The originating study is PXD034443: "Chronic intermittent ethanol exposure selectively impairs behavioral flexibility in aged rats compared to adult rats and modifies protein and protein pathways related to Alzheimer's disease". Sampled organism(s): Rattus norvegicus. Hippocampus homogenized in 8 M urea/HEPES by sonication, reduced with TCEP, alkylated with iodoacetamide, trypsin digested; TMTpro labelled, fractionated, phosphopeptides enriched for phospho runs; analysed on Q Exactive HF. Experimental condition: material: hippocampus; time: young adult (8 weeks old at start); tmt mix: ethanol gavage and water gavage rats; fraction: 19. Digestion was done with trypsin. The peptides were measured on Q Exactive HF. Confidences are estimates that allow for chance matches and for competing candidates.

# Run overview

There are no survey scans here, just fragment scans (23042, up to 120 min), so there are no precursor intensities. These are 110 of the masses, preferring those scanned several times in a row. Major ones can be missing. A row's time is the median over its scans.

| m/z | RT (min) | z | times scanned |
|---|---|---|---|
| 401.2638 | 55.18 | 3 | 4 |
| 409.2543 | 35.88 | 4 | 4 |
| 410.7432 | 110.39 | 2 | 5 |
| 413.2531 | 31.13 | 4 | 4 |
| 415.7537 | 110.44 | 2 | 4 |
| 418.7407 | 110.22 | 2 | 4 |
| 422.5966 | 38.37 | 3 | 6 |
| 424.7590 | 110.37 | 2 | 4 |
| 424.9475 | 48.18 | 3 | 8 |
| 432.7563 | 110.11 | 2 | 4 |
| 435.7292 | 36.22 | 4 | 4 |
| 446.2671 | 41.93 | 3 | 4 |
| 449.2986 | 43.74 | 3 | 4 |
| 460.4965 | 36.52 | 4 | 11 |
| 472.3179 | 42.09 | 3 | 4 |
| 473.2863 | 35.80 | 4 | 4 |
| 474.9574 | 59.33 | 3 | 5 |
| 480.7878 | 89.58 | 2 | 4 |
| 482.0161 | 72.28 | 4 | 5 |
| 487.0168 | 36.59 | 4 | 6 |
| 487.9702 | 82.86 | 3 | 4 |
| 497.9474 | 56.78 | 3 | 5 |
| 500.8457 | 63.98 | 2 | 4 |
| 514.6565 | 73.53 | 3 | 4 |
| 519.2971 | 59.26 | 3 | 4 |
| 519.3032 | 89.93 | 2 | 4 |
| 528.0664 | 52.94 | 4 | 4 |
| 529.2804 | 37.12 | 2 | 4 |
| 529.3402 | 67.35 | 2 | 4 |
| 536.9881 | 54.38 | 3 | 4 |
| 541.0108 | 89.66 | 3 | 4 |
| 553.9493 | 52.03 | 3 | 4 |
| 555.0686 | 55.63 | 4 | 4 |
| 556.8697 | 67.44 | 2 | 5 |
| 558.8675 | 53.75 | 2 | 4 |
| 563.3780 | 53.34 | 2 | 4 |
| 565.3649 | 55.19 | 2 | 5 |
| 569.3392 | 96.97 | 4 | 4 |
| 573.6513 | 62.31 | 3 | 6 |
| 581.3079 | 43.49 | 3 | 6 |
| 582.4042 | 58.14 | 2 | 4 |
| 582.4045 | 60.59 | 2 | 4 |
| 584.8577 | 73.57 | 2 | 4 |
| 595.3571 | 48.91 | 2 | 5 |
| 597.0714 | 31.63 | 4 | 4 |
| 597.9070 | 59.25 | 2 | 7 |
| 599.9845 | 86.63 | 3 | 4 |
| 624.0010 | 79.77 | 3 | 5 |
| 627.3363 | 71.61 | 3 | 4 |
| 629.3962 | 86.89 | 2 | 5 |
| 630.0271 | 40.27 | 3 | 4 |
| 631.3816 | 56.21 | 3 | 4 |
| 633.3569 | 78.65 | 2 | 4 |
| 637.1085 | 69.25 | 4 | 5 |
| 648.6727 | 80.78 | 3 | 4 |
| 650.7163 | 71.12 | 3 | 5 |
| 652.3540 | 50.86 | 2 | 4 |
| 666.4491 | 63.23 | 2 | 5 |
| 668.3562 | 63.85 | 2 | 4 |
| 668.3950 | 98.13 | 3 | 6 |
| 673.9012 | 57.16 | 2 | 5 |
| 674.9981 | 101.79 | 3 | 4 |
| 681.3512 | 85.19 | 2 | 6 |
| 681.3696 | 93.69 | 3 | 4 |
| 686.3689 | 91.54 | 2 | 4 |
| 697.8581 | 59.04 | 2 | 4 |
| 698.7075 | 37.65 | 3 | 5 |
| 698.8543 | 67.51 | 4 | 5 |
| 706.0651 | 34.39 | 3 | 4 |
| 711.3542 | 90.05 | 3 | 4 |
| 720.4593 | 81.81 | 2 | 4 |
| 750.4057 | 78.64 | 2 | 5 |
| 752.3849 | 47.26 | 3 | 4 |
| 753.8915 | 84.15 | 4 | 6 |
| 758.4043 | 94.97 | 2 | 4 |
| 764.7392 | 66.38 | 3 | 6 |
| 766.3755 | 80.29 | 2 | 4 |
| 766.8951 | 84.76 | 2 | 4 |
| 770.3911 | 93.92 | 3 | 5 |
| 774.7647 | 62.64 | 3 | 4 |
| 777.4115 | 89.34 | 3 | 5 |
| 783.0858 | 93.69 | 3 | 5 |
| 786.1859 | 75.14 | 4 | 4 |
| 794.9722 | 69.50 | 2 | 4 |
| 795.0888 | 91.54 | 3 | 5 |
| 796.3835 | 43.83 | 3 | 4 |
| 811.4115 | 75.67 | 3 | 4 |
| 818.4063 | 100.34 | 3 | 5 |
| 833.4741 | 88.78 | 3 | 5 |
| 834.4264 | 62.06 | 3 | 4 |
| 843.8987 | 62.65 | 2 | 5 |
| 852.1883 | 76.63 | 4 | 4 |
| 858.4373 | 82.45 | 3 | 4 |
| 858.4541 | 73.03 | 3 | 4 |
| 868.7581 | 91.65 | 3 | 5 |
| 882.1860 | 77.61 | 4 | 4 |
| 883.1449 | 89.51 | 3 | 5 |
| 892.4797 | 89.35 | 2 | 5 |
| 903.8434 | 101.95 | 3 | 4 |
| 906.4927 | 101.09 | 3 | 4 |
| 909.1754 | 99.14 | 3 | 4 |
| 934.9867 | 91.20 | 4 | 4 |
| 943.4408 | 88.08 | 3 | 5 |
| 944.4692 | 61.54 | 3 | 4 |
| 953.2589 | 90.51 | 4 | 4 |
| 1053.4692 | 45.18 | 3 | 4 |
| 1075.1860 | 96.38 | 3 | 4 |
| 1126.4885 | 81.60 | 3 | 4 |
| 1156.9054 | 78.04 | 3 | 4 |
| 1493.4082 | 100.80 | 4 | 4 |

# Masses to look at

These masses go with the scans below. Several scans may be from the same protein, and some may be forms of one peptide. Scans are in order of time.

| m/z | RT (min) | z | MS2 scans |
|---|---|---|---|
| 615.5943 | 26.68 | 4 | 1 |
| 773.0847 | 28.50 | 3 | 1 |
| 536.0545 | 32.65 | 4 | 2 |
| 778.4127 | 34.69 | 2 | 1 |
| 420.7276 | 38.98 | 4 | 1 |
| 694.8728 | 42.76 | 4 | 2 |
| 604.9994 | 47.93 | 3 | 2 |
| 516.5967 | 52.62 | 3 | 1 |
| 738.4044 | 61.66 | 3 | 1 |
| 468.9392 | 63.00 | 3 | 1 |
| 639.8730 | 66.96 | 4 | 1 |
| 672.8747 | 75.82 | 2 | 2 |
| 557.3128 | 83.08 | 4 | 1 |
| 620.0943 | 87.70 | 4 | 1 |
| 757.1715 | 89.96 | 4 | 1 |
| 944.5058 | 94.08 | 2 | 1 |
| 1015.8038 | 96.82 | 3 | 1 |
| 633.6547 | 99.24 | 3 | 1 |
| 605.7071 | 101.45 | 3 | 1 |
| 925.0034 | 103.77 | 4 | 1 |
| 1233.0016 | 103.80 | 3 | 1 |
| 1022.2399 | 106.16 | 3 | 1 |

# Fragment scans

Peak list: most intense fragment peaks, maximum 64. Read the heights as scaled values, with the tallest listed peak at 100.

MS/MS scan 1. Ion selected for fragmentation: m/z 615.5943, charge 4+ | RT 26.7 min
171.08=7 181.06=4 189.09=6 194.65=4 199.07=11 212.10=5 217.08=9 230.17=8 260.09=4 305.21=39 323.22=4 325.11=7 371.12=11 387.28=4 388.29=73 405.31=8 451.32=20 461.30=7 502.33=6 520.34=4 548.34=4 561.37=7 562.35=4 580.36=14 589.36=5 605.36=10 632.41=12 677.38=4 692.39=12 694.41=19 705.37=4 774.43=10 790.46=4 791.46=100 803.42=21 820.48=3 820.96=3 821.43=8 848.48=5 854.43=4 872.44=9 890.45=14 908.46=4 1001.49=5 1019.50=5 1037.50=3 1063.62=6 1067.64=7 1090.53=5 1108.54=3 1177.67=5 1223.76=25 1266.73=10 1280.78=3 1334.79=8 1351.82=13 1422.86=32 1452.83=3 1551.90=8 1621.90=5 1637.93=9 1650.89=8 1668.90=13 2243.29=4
Marked peaks: 451.32 (y1 +K(+304.21)), 580.36 (y2 +E), 694.41 (y3 +N), 791.46 (y4 +P), 1223.76 (y5 +K(+304.21)), 1351.82 (y6 +Q), 1422.86 (y7 +A), 1551.90 (y8 +E), 2243.29 (y12), 217.08 (b2 +ES), 821.43 (b5 +GDK(+304.21)), 908.46 (b6 +S), 1037.50 (b7 +E), 1108.54 (b8 +A), 1668.90 (b10 +QK(+304.21)), 562.35 (y2-H2O), 677.38 (y3-NH3), 774.43 (y4-NH3), 1334.79 (y6-NH3), 1621.90 (y9-NH3), 199.07 (b2-H2O), 371.12 (b4-H2O), 803.42 (b5-H2O), 890.45 (b6-H2O), 1019.50 (b7-H2O), 1090.53 (b8-H2O), 1650.89 (b10-H2O), 189.09 (a2), 212.10 (PN internal), 260.09 (SGD internal), 502.33 (K(+304.21)S-H2O internal), 520.34 (K(+304.21)S internal), 548.34 (DK(+304.21) internal), 561.37 (QK(+304.21) internal), 605.36 (GDK(+304.21) internal), 632.41 (AQK(+304.21) internal), 692.39 (SGDK(+304.21) internal), 305.21 (intact tag)
Best match: ESGDK(+304.21)SEAQK(+304.21)PNEK(+304.21) (very strong, 99%)

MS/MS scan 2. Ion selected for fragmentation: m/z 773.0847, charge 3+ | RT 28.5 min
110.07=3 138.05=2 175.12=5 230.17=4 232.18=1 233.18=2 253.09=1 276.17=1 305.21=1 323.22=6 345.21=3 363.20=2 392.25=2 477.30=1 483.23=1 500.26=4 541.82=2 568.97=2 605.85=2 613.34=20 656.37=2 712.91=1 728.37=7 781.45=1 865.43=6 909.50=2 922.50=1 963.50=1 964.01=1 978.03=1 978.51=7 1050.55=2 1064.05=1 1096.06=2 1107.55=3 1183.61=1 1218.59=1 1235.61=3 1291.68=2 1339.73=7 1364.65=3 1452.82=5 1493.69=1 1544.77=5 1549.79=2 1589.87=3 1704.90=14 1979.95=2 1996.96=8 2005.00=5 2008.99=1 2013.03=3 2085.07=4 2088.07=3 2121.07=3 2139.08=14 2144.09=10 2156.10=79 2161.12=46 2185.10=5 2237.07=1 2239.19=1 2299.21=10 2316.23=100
Marked peaks: 175.12 (y1 +R), 276.17 (y2 +T), 363.20 (y3 +S), 500.26 (y4 +H), 613.34 (y5 +I), 728.37 (y6 +D), 865.43 (y7 +H), 978.51 (y8 +L), 1107.55 (y9 +E), 1235.61 (y10 +Q), 1364.65 (y11 +E), 1493.69 (y12 +E), 963.50 (y13++ +K(+304.21)), 392.25 (b1 +(+304.21)-S), 477.30 (b3++ +K(+304.21)E), 541.82 (b4++ +E), 605.85 (b5++ +Q), 1339.73 (b6 +E), 1452.82 (b7 +L), 1589.87 (b8 +H), 1704.90 (b9 +D), 909.50 (b10++ +I), 978.03 (b11++ +H), 483.23 (y4-NH3), 1218.59 (y10-NH3), 110.07 (immonium H), 305.21 (intact tag)
Best match: (+304.21)-SK(+304.21)EEQELHDIHSTR (very strong, 99%)

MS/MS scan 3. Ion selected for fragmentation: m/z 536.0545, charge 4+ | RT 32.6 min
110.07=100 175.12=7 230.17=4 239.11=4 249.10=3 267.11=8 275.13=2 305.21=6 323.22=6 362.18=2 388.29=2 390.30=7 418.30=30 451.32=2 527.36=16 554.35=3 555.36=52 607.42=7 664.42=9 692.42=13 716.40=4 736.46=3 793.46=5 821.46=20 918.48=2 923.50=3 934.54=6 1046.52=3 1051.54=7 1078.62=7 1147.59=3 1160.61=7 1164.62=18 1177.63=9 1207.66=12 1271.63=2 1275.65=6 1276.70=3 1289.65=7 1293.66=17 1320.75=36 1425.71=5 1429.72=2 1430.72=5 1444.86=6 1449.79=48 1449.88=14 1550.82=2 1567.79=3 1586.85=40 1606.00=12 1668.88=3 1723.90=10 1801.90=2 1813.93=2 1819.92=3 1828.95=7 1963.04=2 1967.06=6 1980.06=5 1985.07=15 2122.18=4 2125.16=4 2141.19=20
Marked peaks: 175.12 (y1 +R), 607.42 (y2 +K(+304.21)), 736.46 (y3 +E), 1078.62 (y6 +NVE), 1207.66 (y7 +E), 1320.75 (y8 +L), 1449.79 (y9 +E), 1586.85 (y10 +H), 1723.90 (y11 +H), 418.30 (b1 +(+304.21)-L), 555.36 (b2 +H), 692.42 (b3 +H), 821.46 (b4 +E), 934.54 (b5 +L), 1177.63 (b7 +EN), 1276.70 (b8 +V), 716.40 (y9-H2O++), 1160.61 (b7-NH3), 390.30 (a1), 527.36 (a2), 664.42 (a3), 793.46 (a4), 2141.19 (precursor), 239.11 (HE-CO internal), 249.10 (HE-H2O internal), 267.11 (HE internal), 275.13 (HH internal), 110.07 (immonium H), 305.21 (intact tag)
Best match: (+304.21)-LHHELENVEEK(+304.21)R (very strong, 99%)

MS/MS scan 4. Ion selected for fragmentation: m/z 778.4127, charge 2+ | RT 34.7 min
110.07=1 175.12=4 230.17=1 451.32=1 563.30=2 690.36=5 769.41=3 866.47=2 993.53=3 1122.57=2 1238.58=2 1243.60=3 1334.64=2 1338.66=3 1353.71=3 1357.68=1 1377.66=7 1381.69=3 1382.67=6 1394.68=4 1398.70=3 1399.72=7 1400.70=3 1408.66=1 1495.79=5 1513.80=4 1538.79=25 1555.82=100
Marked peaks: 175.12 (y1 +R), 690.36 (y6), 993.53 (y8 +FR), 1122.57 (y9 +E), 563.30 (b2 +(+304.21)-EE), 866.47 (b4 +FR), 1381.69 (b9), 1353.71 (a9), 769.41 (precursor-H2O++), 1555.82 (precursor)
Best match: (+304.21)-EEFRPSAPYR (strong, 90%)

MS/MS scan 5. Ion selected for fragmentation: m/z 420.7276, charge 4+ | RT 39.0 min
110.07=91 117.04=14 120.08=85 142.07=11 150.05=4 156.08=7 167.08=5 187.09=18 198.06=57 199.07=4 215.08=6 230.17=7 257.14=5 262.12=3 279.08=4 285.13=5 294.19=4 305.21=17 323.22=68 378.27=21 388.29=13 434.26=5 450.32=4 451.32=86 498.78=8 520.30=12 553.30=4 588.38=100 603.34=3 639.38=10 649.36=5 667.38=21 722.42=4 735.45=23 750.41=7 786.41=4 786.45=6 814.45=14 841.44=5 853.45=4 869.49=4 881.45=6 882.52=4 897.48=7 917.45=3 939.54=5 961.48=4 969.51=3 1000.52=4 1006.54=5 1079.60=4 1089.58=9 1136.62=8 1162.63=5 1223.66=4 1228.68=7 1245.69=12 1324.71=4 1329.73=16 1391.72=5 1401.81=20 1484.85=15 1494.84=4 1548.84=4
Marked peaks: 451.32 (y1 +K(+304.21)), 588.38 (y2 +H), 735.45 (y3 +F), 882.52 (y4 +F), 939.54 (y5 +G), 498.78 (y6++ +G), 1079.60 (y7-H2O), 881.45 (b6-CH4SO), 257.14 (FH-CO internal), 262.12 (GGF internal), 285.13 (FH internal), 110.07 (immonium H), 120.08 (immonium F), 305.21 (intact tag)
Best match: (+304.21)-M(+15.99)MTGGFFHK(+304.21) (weak, 55%); else (+304.21)-MM(+15.99)TGGFFHK(+304.21) (weak, 40%)

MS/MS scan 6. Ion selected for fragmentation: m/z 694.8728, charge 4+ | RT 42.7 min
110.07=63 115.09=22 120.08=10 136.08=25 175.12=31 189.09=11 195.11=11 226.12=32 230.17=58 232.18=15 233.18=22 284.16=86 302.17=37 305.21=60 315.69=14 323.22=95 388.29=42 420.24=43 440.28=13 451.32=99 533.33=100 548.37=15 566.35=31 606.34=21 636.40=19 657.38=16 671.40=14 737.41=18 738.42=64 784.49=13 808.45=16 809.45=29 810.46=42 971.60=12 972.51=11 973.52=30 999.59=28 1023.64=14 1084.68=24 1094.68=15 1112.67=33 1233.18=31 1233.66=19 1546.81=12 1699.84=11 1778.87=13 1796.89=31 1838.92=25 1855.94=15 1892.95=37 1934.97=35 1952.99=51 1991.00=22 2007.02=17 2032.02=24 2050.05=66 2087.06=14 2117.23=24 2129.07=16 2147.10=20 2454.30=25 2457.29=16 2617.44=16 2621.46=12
Marked peaks: 175.12 (y1 +R), 657.38 (y5), 1546.81 (y13), 1855.94 (y16 +PPD), 1952.99 (y17 +P), 2050.05 (y18 +P), 2147.10 (y19 +P), 420.24 (b1 +(+304.21)-D), 533.33 (b2 +L), 1838.92 (y16-NH3), 1934.97 (y17-H2O), 2129.07 (y19-H2O), 2457.29 (b20-NH3), 136.08 (immonium Y), 305.21 (intact tag)
Best match: (+304.21)-DLPPPPPPDRPYSVGTETRPQR (strong, 90%)

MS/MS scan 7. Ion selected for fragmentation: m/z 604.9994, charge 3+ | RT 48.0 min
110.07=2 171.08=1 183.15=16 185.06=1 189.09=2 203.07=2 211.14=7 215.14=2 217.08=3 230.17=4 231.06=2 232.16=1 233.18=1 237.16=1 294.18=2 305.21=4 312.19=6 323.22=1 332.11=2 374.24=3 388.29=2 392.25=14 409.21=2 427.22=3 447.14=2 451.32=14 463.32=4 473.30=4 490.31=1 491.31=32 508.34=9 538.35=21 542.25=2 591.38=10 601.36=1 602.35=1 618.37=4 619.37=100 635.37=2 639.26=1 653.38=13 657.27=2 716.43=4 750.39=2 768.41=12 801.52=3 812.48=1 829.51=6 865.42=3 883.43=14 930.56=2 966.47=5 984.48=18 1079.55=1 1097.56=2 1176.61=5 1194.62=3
Marked peaks: 451.32 (y1 +K(+304.21)), 538.35 (y2 +S), 653.38 (y3 +D), 768.41 (y4 +D), 883.43 (y5 +D), 984.48 (y6 +T), 1097.56 (y7 +L), 1194.62 (y8 +P), 392.25 (b1 +(+304.21)-S), 491.31 (b2 +V), 619.37 (b3 +Q), 716.43 (b4 +P), 829.51 (b5 +L), 930.56 (b6 +T), 635.37 (y3-H2O), 750.39 (y4-H2O), 865.42 (y5-H2O), 966.47 (y6-H2O), 1079.55 (y7-H2O), 1176.61 (y8-H2O), 473.30 (b2-H2O), 601.36 (b3-H2O), 602.35 (b3-NH3), 812.48 (b5-NH3), 463.32 (a2), 591.38 (a3), 801.52 (a5), 183.15 (PL-CO internal), 185.06 (DS-H2O internal), 189.09 (TD-CO internal), 203.07 (DS internal), 211.14 (PL internal), 215.14 (LT internal), 217.08 (TD internal), 231.06 (DD internal), 294.18 (PLT-H2O internal), 312.19 (PLT internal), 332.11 (TDD internal), 427.22 (PLTD internal), 447.14 (TDDD internal), 542.25 (PLTDD internal), 657.27 (PLTDDD internal), 305.21 (intact tag)
Best match: (+304.21)-SVQPLTDDDSK(+304.21) (very strong, 99%)

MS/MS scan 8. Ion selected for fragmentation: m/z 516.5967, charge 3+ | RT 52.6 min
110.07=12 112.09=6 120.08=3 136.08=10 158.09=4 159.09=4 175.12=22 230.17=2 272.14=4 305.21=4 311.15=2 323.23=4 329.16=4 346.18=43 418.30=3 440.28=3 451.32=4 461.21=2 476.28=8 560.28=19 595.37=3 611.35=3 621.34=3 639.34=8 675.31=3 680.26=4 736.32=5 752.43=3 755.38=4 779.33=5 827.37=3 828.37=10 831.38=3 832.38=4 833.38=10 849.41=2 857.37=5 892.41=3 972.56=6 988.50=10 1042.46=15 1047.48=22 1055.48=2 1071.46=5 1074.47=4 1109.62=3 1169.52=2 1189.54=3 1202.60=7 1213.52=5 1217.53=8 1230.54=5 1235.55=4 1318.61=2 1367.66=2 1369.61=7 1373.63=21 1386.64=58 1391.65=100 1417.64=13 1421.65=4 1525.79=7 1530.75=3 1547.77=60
Marked peaks: 175.12 (y1 +R), 346.18 (y3 +GN), 461.21 (y4 +D), 560.28 (y5 +V), 476.28 (b2 +(+304.21)-GN), 639.34 (b3 +Y), 752.43 (b4 +L), 988.50 (b6 +VD(+21.98)), 1202.60 (b8 +VD), 158.09 (y1-NH3), 272.14 (y2-NH3), 329.16 (y3-NH3), 680.26 (y6-NH3), 779.33 (y7-NH3), 892.41 (y8-NH3), 1055.48 (y9-NH3), 1169.52 (y10-NH3), 621.34 (b3-H2O), 611.35 (a3), 1547.77 (precursor), 112.09 (immonium R-NH3), 136.08 (immonium Y), 305.21 (intact tag)
Best match: (+304.21)-GNYLVDVDGNR and a sodium ion in place of a proton (+21.982 Da), position not fixed by the fragments (strong, 90%)

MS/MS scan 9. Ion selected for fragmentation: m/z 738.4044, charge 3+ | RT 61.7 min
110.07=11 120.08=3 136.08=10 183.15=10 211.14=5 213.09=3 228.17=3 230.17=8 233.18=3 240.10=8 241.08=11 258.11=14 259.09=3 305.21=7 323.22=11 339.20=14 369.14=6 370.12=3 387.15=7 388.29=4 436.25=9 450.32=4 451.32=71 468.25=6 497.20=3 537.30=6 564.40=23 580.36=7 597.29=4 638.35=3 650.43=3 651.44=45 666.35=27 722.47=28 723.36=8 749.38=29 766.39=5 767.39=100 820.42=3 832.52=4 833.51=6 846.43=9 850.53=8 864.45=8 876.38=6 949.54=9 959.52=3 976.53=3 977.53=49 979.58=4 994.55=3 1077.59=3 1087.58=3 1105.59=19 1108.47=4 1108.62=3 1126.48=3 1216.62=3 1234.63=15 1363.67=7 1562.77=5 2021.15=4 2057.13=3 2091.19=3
Marked peaks: 451.32 (y1 +K(+304.21)), 564.40 (y2 +I), 651.44 (y3 +S), 722.47 (y4 +A), 850.53 (y5 +Q), 979.58 (y6 +E), 1108.62 (y7 +E), 436.25 (b1 +(+304.21)-M), 537.30 (b2 +T), 666.35 (b3 +E), 767.39 (b4 +T), 864.45 (b5 +P), 977.53 (b6 +I), 1105.59 (b7 +Q), 1234.63 (b8 +E), 1363.67 (b9 +E), 1562.77 (b11 +QA), 832.52 (y5-H2O), 833.51 (y5-NH3), 749.38 (b4-H2O), 846.43 (b5-H2O), 959.52 (b6-H2O), 1087.58 (b7-H2O), 1216.62 (b8-H2O), 638.35 (a3), 949.54 (a6), 1077.59 (a7), 183.15 (PI-CO internal), 211.14 (PI internal), 240.10 (QE-H2O internal), 241.08 (EE-H2O internal), 258.11 (QE internal), 259.09 (EE internal), 339.20 (PIQ internal), 369.14 (QEE-H2O internal), 387.15 (QEE internal), 468.25 (PIQE internal), 597.29 (PIQEE internal), 305.21 (intact tag)
Best match: (+304.21)-MTETPIQEEQASIK(+304.21) (very strong, 99%)

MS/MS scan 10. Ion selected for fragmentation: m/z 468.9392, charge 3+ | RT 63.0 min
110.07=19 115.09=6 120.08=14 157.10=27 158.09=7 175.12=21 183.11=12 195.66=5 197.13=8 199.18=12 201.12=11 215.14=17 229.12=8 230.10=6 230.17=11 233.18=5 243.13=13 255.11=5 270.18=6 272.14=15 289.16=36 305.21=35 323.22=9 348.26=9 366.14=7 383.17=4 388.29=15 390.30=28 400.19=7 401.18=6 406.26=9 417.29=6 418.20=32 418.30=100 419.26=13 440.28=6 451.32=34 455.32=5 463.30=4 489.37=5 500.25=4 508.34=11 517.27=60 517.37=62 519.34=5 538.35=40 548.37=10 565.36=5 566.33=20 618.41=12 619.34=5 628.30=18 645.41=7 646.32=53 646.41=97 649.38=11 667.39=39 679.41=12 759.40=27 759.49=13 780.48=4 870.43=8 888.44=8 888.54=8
Marked peaks: 175.12 (y1 +R), 289.16 (y2 +N), 418.20 (y3 +E), 517.27 (y4 +V), 646.32 (y5 +E), 759.40 (y6 +L), 888.44 (y7 +E), 418.30 (b1 +(+304.21)-I), 517.37 (b2 +V), 646.41 (b3 +E), 759.49 (b4 +L), 888.54 (b5 +E), 158.09 (y1-NH3), 272.14 (y2-NH3), 400.19 (y3-H2O), 401.18 (y3-NH3), 500.25 (y4-NH3), 628.30 (y5-H2O), 870.43 (y7-H2O), 390.30 (a1), 489.37 (a2), 618.41 (a3), 201.12 (VE-CO internal), 215.14 (EL-CO internal), 229.12 (VE internal), 243.13 (EL internal), 305.21 (intact tag)
Best match: (+304.21)-IVELEVENR (very strong, 99%)

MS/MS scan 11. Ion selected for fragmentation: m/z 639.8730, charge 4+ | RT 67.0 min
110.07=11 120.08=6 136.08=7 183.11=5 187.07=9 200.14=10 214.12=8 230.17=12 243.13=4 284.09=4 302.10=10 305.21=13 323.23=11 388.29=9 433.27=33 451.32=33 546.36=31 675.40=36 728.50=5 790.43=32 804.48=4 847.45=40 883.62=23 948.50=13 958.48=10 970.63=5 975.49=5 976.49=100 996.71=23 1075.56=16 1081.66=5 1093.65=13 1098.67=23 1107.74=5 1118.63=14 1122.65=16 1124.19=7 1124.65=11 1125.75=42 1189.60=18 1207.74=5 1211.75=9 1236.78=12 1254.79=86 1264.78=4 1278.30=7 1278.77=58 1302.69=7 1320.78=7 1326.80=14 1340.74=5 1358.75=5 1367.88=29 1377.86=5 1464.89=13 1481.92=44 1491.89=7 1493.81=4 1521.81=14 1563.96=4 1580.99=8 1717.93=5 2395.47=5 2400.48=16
Marked peaks: 451.32 (y1 +K(+304.21)), 883.62 (y2 +K(+304.21)), 996.71 (y3 +L), 1125.75 (y4 +E), 1254.79 (y5 +E), 1367.88 (y6 +I), 1481.92 (y7 +N), 1580.99 (y8 +V), 433.27 (b1 +(+304.21)-Q), 546.36 (b2 +L), 675.40 (b3 +E), 790.43 (b4 +N(+0.98)), 847.45 (b5 +G), 976.49 (b6 +E), 1075.56 (b7 +V), 1189.60 (b8 +N), 1302.69 (b9 +I), 1107.74 (y4-H2O), 1236.78 (y5-H2O), 1464.89 (y7-NH3), 1563.96 (y8-NH3), 958.48 (b6-H2O), 948.50 (a6), 187.07 (GE internal), 214.12 (VN internal), 243.13 (LE internal), 284.09 (EN(+0.98)G-H2O internal), 302.10 (EN(+0.98)G internal), 804.48 (EELK(+304.21) internal), 305.21 (intact tag)
Best match: (+304.21)-QLEN(+0.98)GEVNIEELK(+304.21)K(+304.21) (very strong, 99%)

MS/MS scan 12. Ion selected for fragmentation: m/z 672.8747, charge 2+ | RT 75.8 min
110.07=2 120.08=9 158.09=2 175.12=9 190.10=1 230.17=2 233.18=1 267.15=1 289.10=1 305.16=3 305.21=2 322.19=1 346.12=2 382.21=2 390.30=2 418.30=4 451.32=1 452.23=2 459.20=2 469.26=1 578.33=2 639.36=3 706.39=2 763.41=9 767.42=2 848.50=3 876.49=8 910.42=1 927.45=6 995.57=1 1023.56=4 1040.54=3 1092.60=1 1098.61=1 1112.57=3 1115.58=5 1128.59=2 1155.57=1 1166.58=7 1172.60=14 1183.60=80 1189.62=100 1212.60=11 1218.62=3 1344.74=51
Marked peaks: 175.12 (y1 +R), 322.19 (y2 +F), 469.26 (y3 +F), 639.36 (y5 +GL), 767.42 (y6 +Q), 927.45 (y7 +C(+57.02)), 418.30 (b1 +(+304.21)-L), 578.33 (b2 +C(+57.02)), 706.39 (b3 +Q), 763.41 (b4 +G), 876.49 (b5 +L), 1023.56 (b6 +F), 158.09 (y1-NH3), 305.16 (y2-NH3), 452.23 (y3-NH3), 910.42 (y7-NH3), 390.30 (a1), 848.50 (a5), 995.57 (a6), 1344.74 (precursor), 120.08 (immonium F), 305.21 (intact tag)
Best match: (+304.21)-LC(+57.02)QGLFFR (very strong, 99%)

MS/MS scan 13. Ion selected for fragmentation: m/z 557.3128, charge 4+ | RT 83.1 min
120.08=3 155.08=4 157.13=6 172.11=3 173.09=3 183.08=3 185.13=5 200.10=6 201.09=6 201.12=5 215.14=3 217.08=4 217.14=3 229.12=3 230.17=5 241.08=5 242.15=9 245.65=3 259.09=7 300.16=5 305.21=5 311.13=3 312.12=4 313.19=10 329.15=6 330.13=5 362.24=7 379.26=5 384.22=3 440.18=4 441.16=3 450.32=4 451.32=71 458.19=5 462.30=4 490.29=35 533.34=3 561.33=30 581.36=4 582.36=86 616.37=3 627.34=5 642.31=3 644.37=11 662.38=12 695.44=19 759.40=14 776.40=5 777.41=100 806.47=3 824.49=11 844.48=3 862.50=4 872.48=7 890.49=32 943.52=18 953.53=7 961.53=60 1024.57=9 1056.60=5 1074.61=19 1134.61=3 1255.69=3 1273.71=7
Marked peaks: 451.32 (y1 +K(+304.21)), 582.36 (y2 +M), 695.44 (y3 +I), 824.49 (y4 +E), 953.53 (y5 +E), 1024.57 (y6 +A), 362.24 (b1 +(+304.21)-G), 490.29 (b2 +Q), 561.33 (b3 +A), 662.38 (b4 +T), 777.41 (b5 +D), 890.49 (b6 +I), 961.53 (b7 +A), 1074.61 (b8 +I), 1273.71 (b10 +QA), 806.47 (y4-H2O), 1134.61 (y7-H2O), 644.37 (b4-H2O), 759.40 (b5-H2O), 872.48 (b6-H2O), 943.52 (b7-H2O), 1056.60 (b8-H2O), 1255.69 (b10-H2O), 462.30 (a2), 533.34 (a3), 862.50 (a6), 155.08 (AT-H2O internal), 157.13 (IA-CO internal), 172.11 (QA-CO internal), 173.09 (AT internal), 183.08 (AE-H2O internal), 185.13 (IA internal), 200.10 (QA internal), 201.09 (AE internal), 201.12 (DI-CO internal), 217.08 (TD internal), 229.12 (DI internal), 241.08 (EE-H2O internal), 242.15 (IQ internal), 259.09 (EE internal), 300.16 (DIA internal), 311.13 (QAE-H2O internal), 312.12 (AEE-H2O internal), 313.19 (AIQ internal), 329.15 (QAE internal), 330.13 (AEE internal), 384.22 (AIQA internal), 458.19 (QAEE internal), 305.21 (intact tag)
Best match: (+304.21)-GQATDIAIQAEEIMK(+304.21) (very strong, 99%)

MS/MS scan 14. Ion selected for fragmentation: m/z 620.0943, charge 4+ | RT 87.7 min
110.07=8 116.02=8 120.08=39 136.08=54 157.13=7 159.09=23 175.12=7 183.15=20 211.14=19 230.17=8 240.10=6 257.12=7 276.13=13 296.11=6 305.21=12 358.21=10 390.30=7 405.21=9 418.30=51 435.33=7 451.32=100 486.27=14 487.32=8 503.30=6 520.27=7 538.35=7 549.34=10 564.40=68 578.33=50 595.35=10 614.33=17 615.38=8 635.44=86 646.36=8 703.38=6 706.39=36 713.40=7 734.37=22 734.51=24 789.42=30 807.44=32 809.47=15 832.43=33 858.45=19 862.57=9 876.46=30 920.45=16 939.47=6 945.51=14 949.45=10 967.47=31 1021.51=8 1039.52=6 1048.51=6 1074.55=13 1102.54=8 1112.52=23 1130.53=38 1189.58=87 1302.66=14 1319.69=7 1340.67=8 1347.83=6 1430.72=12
Marked peaks: 451.32 (y1 +K(+304.21)), 564.40 (y2 +I), 635.44 (y3 +A), 734.51 (y4 +V), 862.57 (y5 +Q), 1347.83 (y9), 418.30 (b1 +(+304.21)-L), 578.33 (b2 +C(+57.02)), 706.39 (b3 +Q), 807.44 (b4 +T), 967.47 (b5 +C(+57.02)), 1130.53 (b6 +Y), 1340.67 (b8 +PL), 789.42 (b4-H2O), 949.45 (b5-H2O), 1112.52 (b6-H2O), 390.30 (a1), 939.47 (a5), 1102.54 (a6), 183.15 (PL-CO internal), 211.14 (PL internal), 257.12 (QQ internal), 276.13 (FQ internal), 358.21 (PLF internal), 486.27 (PLFQ internal), 614.33 (PLFQQ internal), 713.40 (PLFQQV internal), 120.08 (immonium F), 136.08 (immonium Y), 305.21 (intact tag)
Best match: (+304.21)-LC(+57.02)QTC(+57.02)YPLFQQVAIK(+304.21) (very strong, 99%)

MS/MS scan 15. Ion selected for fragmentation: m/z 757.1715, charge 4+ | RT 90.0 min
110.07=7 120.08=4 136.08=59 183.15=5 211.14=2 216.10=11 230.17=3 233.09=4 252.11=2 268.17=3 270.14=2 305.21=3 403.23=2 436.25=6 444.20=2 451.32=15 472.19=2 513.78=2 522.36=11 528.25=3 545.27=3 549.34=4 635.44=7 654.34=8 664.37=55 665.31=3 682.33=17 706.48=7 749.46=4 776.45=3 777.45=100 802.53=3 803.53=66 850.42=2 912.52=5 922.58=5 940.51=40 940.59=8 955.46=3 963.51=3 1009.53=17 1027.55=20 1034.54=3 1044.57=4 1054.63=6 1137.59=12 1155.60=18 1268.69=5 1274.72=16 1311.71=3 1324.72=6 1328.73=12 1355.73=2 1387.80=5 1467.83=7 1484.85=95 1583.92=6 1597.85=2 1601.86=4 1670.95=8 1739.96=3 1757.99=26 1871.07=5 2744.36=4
Marked peaks: 451.32 (y1 +K(+304.21)), 522.36 (y2 +A), 635.44 (y3 +L), 706.48 (y4 +A), 803.53 (y5 +P), 940.59 (y6 +H), 1054.63 (y7 +N), 1274.72 (y9 +GY), 1387.80 (y10 +I), 1484.85 (y11 +P), 1583.92 (y12 +V), 1670.95 (y13 +S), 1757.99 (y14 +S), 1871.07 (y15 +I), 436.25 (b1 +(+304.21)-M), 549.34 (b2 +L), 664.37 (b3 +D), 777.45 (b4 +L), 940.51 (b5 +Y), 1027.55 (b6 +S), 1155.60 (b7 +Q), 1268.69 (b8 +I), 1355.73 (b9 +S), 1467.83 (y11-NH3), 1739.96 (y14-H2O), 1009.53 (b6-H2O), 1137.59 (b7-H2O), 749.46 (a4), 912.52 (a5), 183.15 (PI-CO internal), 211.14 (PI internal), 216.10 (SQ internal), 252.11 (NH internal), 268.17 (PIG internal), 472.19 (GYNH internal), 545.27 (PIGYN internal), 682.33 (PIGYNH internal), 110.07 (immonium H), 136.08 (immonium Y), 305.21 (intact tag)
Best match: (+304.21)-MLDLYSQISSVPIGYNHPALAK(+304.21) (very strong, 99%)

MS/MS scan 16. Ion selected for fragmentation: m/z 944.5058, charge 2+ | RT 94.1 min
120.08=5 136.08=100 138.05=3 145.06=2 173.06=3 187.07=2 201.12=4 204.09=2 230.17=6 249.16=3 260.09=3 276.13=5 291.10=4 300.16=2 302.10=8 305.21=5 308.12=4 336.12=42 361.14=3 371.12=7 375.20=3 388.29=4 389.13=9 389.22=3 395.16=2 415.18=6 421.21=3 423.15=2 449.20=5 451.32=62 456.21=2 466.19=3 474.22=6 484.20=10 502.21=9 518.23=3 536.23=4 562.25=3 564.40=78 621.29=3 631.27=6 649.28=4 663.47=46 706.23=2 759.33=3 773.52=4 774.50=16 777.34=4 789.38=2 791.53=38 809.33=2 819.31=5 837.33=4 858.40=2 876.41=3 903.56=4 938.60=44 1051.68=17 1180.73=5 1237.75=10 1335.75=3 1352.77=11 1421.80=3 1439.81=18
Marked peaks: none
Best match: unidentified

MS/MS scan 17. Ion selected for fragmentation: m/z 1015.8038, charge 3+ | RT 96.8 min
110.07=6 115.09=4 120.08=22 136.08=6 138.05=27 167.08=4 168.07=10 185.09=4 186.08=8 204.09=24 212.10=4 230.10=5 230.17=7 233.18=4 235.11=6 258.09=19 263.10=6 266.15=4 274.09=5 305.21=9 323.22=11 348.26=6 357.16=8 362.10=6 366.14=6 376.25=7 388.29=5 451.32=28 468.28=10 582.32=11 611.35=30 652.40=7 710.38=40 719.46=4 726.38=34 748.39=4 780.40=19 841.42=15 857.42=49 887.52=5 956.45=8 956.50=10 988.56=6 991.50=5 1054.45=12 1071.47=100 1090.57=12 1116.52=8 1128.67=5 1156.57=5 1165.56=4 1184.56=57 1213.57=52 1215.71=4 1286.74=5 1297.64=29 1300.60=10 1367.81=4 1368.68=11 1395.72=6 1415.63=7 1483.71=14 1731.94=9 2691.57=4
Marked peaks: 451.32 (y1 +K(+304.21)), 611.35 (y2 +C(+57.02)), 726.38 (y3 +D), 857.42 (y4 +M), 1116.52 (y6 +C(+57.02)V), 1213.57 (y7 +P), 1300.60 (y8 +S), 1415.63 (y9 +D), 468.28 (b1 +(+304.21)-Y), 582.32 (b2 +N), 710.38 (b3 +Q), 841.42 (b4 +M), 956.45 (b5 +D), 1071.47 (b6 +D), 1184.56 (b7 +L), 1297.64 (b8 +L), 1368.68 (b9 +A), 1483.71 (b10 +D), 1054.45 (b6-NH3), 1156.57 (a7), 167.08 (SP-H2O internal), 185.09 (SP internal), 230.10 (PC(+57.02)-CO internal), 235.11 (DF-CO internal), 258.09 (PC(+57.02) internal), 263.10 (DF internal), 357.16 (PC(+57.02)V internal), 362.10 (MDD internal), 120.08 (immonium F), 136.08 (immonium Y), 305.21 (intact tag)
Best match: (+304.21)-YNQMDDLLADFDSPC(+57.02)VMDC(+57.02)K(+304.21) (very strong, 99%)

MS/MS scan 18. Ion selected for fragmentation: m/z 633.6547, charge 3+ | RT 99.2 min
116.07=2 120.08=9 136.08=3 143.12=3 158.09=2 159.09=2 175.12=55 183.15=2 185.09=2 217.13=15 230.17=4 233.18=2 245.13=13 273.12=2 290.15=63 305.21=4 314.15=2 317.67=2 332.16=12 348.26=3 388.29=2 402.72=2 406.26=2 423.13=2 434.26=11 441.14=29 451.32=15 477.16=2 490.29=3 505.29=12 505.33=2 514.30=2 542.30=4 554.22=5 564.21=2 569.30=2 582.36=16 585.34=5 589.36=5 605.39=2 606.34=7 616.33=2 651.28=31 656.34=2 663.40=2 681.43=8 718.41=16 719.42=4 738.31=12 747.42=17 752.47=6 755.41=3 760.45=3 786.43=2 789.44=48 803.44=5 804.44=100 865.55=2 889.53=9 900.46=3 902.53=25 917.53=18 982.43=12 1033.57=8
Marked peaks: 175.12 (y1 +R), 290.15 (y2 +D), 441.14 (y3 +C(+47.98)), 554.22 (y4 +L), 651.28 (y5 +P), 738.31 (y6 +S), 982.43 (y8 +PF), 434.26 (b1 +(+304.21)-E), 505.29 (b2 +A), 747.42 (b4 +EL), 804.44 (b5 +G), 917.53 (b6 +L), 158.09 (y1-NH3), 273.12 (y2-NH3), 423.13 (y3-H2O), 616.33 (b3-H2O), 786.43 (b5-H2O), 406.26 (a1), 606.34 (a3), 719.42 (a4), 889.53 (a6), 185.09 (SP internal), 217.13 (PF-CO internal), 245.13 (PF internal), 314.15 (PFS-H2O internal), 332.16 (PFS internal), 477.16 (PLC(+47.98)D internal), 542.30 (PFSPL internal), 120.08 (immonium F), 305.21 (intact tag)
Best match: (+304.21)-EAELGLPFSPLC(+47.98)DR (strong, 90%)

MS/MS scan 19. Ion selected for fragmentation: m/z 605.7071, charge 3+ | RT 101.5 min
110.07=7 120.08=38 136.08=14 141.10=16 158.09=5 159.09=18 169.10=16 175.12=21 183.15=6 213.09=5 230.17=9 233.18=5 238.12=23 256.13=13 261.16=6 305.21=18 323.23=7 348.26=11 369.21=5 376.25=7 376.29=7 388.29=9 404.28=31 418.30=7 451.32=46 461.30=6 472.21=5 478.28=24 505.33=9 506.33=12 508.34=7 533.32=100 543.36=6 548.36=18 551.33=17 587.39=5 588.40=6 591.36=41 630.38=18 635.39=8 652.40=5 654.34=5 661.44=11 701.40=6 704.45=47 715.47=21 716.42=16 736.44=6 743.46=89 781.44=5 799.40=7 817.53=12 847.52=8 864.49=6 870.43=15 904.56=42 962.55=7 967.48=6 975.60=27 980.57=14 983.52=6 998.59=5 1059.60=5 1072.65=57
Marked peaks: 175.12 (y1 +R), 478.28 (y4 +FVG), 591.36 (y5 +L), 704.45 (y6 +I), 817.53 (y7 +I), 904.56 (y8 +S), 975.60 (y9 +A), 1072.65 (y10 +P), 404.28 (b1 +(+304.21)-V), 533.32 (b2 +E), 630.38 (b3 +P), 743.46 (b4 +L), 998.59 (b7 +PAS), 158.09 (y1-NH3), 980.57 (b7-H2O), 376.29 (a1), 505.33 (a2), 715.47 (a4), 141.10 (PA-CO internal), 169.10 (PA internal), 238.12 (PAS-H2O internal), 256.13 (PAS internal), 261.16 (LF internal), 369.21 (LPAS internal), 120.08 (immonium F), 305.21 (intact tag)
Best match: (+304.21)-VEPLPASIILFVGR (very strong, 99%)

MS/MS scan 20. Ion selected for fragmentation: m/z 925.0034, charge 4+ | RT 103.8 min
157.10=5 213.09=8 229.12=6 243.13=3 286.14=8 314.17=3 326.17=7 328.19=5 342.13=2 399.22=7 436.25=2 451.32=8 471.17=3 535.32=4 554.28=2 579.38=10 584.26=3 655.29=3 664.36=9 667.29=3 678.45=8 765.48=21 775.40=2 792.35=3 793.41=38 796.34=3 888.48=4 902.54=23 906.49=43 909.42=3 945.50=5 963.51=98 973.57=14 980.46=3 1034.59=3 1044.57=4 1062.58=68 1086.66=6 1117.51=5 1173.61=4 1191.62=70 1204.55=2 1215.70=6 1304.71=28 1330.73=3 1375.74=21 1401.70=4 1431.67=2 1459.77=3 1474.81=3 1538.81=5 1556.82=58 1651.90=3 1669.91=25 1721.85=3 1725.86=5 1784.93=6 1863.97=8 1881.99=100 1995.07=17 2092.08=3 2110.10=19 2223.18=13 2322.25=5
Marked peaks: 451.32 (y1 +K(+304.21)), 579.38 (y2 +Q), 678.45 (y3 +V), 765.48 (y4 +S), 902.54 (y5 +H), 973.57 (y6 +A), 1086.66 (y7 +L), 1215.70 (y8 +E), 1330.73 (y9 +D), 1459.77 (y10 +E), 1556.82 (y11 +P), 1669.91 (y12 +L), 1784.93 (y13 +D), 1881.99 (y14 +P), 1995.07 (y15 +L), 2110.10 (y16 +D), 2223.18 (y17 +L), 2322.25 (y18 +V), 436.25 (b1 +(+304.21)-M), 535.32 (b2 +V), 664.36 (b3 +E), 793.41 (b4 +E), 906.49 (b5 +I), 963.51 (b6 +G), 1062.58 (b7 +V), 1191.62 (b8 +E), 1304.71 (b9 +L), 1375.74 (b10 +A), 1474.81 (b11 +V), 1538.81 (y11-H2O), 1651.90 (y12-H2O), 1863.97 (y14-H2O), 2092.08 (y16-H2O), 775.40 (b4-H2O), 888.48 (b5-H2O), 945.50 (b6-H2O), 1044.57 (b7-H2O), 1173.61 (b8-H2O), 1034.59 (a7), 157.10 (GV internal), 213.09 (PD internal), 229.12 (VE internal), 243.13 (EI internal), 286.14 (GVE internal), 314.17 (ELA internal), 326.17 (DLP internal), 328.19 (VLD internal), 342.13 (PED internal), 399.22 (EIGV internal), 471.17 (PEDE internal), 584.26 (PEDEL internal), 655.29 (PEDELA internal), 667.29 (PDLPED internal)
Best match: (+304.21)-MVEEIGVELAVLDLPDLPEDELAHSVQK(+304.21) (very strong, 99%)

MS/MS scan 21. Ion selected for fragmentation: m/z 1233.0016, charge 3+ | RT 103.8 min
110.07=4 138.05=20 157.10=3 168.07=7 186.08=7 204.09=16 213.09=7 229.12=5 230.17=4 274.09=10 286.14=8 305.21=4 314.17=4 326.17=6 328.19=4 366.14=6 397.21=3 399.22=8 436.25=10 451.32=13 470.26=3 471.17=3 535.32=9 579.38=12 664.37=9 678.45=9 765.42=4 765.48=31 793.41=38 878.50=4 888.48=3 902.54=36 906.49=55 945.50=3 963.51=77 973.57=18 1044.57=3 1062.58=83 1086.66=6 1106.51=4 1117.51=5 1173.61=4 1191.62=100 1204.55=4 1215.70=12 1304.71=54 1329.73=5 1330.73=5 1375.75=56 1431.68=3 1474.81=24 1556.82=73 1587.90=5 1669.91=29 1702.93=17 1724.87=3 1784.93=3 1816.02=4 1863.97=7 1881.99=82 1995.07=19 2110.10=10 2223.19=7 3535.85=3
Same neutral mass as scan 20, in a different charge state and at about the same time. Recurring here: scan 20's y9, y11, y12, y13, y14, y15, y16 and y17.
Marked peaks: 451.32 (y1 +K(+304.21)), 579.38 (y2 +Q), 678.45 (y3 +V), 765.48 (y4 +S), 902.54 (y5 +H), 973.57 (y6 +A), 1086.66 (y7 +L), 1215.70 (y8 +E), 1330.73 (y9 +D), 1556.82 (y11 +PE), 1669.91 (y12 +L), 1784.93 (y13 +D), 1881.99 (y14 +P), 1995.07 (y15 +L), 2110.10 (y16 +D), 2223.19 (y17 +L), 436.25 (b1 +(+304.21)-M), 535.32 (b2 +V), 664.37 (b3 +E), 793.41 (b4 +E), 906.49 (b5 +I), 963.51 (b6 +G), 1062.58 (b7 +V), 1191.62 (b8 +E), 1304.71 (b9 +L), 1375.75 (b10 +A), 1474.81 (b11 +V), 1587.90 (b12 +L), 1702.93 (b13 +D), 1816.02 (b14 +L), 1863.97 (y14-H2O), 888.48 (b5-H2O), 945.50 (b6-H2O), 1044.57 (b7-H2O), 1173.61 (b8-H2O), 765.42 (a4), 878.50 (a5), 157.10 (GV internal), 213.09 (PD internal), 229.12 (VE internal), 286.14 (GVE internal), 314.17 (ELA internal), 326.17 (DLP internal), 328.19 (VLD internal), 399.22 (EIGV internal), 471.17 (PEDE internal), 110.07 (immonium H), 305.21 (intact tag)
Best match: (+304.21)-MVEEIGVELAVLDLPDLPEDELAHSVQK(+304.21) (very strong, 99%)

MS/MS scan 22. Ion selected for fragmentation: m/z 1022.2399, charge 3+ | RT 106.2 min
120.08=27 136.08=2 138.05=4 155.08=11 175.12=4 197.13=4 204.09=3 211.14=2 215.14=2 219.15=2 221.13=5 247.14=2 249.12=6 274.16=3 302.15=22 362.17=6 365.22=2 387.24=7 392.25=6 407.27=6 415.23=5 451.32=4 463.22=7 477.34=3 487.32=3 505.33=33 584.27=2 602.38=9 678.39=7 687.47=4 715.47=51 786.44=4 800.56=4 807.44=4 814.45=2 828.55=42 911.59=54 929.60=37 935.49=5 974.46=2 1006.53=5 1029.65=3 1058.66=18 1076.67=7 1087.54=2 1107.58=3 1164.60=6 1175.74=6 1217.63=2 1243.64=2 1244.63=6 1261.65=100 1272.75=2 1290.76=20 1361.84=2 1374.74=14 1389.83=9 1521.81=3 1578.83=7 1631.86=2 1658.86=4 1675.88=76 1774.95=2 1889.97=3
Marked peaks: 175.12 (y1 +R), 678.39 (y6), 807.44 (y7 +E), 935.49 (y8 +Q), 1006.53 (y9 +A), 1107.58 (y10 +T), 1164.60 (y11 +G), 1261.65 (y12 +P), 1374.74 (y13 +L), 1521.81 (y14 +F), 1578.83 (y15 +G), 1675.88 (y16 +P), 1774.95 (y17 +V), 1889.97 (y18 +D), 392.25 (b1 +(+304.21)-S), 505.33 (b2 +I), 602.38 (b3 +P), 715.47 (b4 +L), 828.55 (b5 +I), 929.60 (b6 +T), 1076.67 (b7 +F), 1175.74 (b8 +V), 1290.76 (b9 +D), 1389.83 (b10 +V), 1243.64 (y12-H2O), 1244.63 (y12-NH3), 1658.86 (y16-NH3), 487.32 (b2-H2O), 911.59 (b6-H2O), 1058.66 (b7-H2O), 1272.75 (b9-H2O), 477.34 (a2), 687.47 (a4), 800.56 (a5), 1361.84 (a10), 155.08 (PG internal), 197.13 (VP internal), 211.14 (IP internal), 215.14 (IT internal), 219.15 (FV-CO internal), 221.13 (TF-CO internal), 247.14 (FV internal), 249.12 (TF internal), 302.15 (PGF internal), 362.17 (FVD internal), 415.23 (PGFL internal), 463.22 (TFVD internal), 584.27 (PGTAQE internal), 120.08 (immonium F), 136.08 (immonium Y)
Best match: (+304.21)-SIPLITFVDVPGFLPGTAQEYGGIIR (very strong, 99%)

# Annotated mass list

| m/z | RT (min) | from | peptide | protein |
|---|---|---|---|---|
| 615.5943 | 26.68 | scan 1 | ESGDK(+304.21)SEAQK(+304.21)PNEK(+304.21) | Hyou1 |
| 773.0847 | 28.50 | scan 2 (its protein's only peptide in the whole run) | (+304.21)-SK(+304.21)EEQELHDIHSTR | Gpm6a (rests on one peptide) |
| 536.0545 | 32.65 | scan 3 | (+304.21)-LHHELENVEEK(+304.21)R | Mtcl3 |
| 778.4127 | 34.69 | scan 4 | (+304.21)-EEFRPSAPYR | Abat |
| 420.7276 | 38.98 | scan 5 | (+304.21)-M(+15.99)MTGGFFHK(+304.21) (site uncertain) | Abat |
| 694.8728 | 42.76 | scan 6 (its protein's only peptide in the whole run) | (+304.21)-DLPPPPPPDRPYSVGTETRPQR | Cbl (rests on one peptide) |
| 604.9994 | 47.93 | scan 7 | (+304.21)-SVQPLTDDDSK(+304.21) | Pde1b |
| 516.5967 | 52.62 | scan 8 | (+304.21)-GNYLVDVDGNR with a sodium ion in place of a proton (+21.982 Da); the site is not settled | Abat |
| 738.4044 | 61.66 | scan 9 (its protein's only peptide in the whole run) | (+304.21)-MTETPIQEEQASIK(+304.21) | Ranbp10 (rests on one peptide) |
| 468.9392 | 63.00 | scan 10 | (+304.21)-IVELEVENR | Mtcl3 |
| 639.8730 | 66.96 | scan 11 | (+304.21)-QLEN(+0.98)GEVNIEELK(+304.21)K(+304.21) | Pde1b |
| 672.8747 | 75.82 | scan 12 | (+304.21)-LC(+57.02)QGLFFR | Hyou1 |
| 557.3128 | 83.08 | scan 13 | (+304.21)-GQATDIAIQAEEIMK(+304.21) | Clpp |
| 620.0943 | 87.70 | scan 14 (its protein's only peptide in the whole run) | (+304.21)-LC(+57.02)QTC(+57.02)YPLFQQVAIK(+304.21) | Ostm1 (rests on one peptide) |
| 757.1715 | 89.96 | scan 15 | (+304.21)-MLDLYSQISSVPIGYNHPALAK(+304.21) | Abat |
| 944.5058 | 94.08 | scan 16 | no label | - |
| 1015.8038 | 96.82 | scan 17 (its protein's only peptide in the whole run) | (+304.21)-YNQMDDLLADFDSPC(+57.02)VMDC(+57.02)K(+304.21) | Itpkb (rests on one peptide) |
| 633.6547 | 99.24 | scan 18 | (+304.21)-EAELGLPFSPLC(+47.98)DR | Pde1b (or a close relative) |
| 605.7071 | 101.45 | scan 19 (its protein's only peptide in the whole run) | (+304.21)-VEPLPASIILFVGR | Mfsd2a (rests on one peptide) |
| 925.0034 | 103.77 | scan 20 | (+304.21)-MVEEIGVELAVLDLPDLPEDELAHSVQK(+304.21) | Hyou1 |
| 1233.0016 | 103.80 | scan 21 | (+304.21)-MVEEIGVELAVLDLPDLPEDELAHSVQK(+304.21) | Hyou1 |
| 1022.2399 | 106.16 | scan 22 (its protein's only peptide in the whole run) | (+304.21)-SIPLITFVDVPGFLPGTAQEYGGIIR | Pccb (rests on one peptide) |

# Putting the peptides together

- Scans 1, 12, 20 and 21: 3 peptides of Hypoxia up-regulated protein 1 (Hyou1, Q63617). These scans cover residues 656-669, 695-722 and 804-811 of its 999 residues.
- Scans 3 and 10: 2 peptides of MTCL family member 3 (Mtcl3, A0ABK0L8H3). These scans cover residues 448-459 and 602-610 of its 974 residues.
- Scans 4, 5, 8 and 15: 4 peptides of 4-aminobutyrate aminotransferase, mitochondrial (Abat, P50554). These scans cover residues 82-114 and 359-377 of its 500 residues.
- Scans 7, 11 and 18: 3 peptides of Dual specificity calcium/calmodulin-dependent 3',5'-cyclic nucleotide phosphodiesterase 1B (Pde1b, Q01066). These scans cover residues 44-57, 398-411 and 442-452 of its 535 residues. 1 of the peptides could also come from a close relative.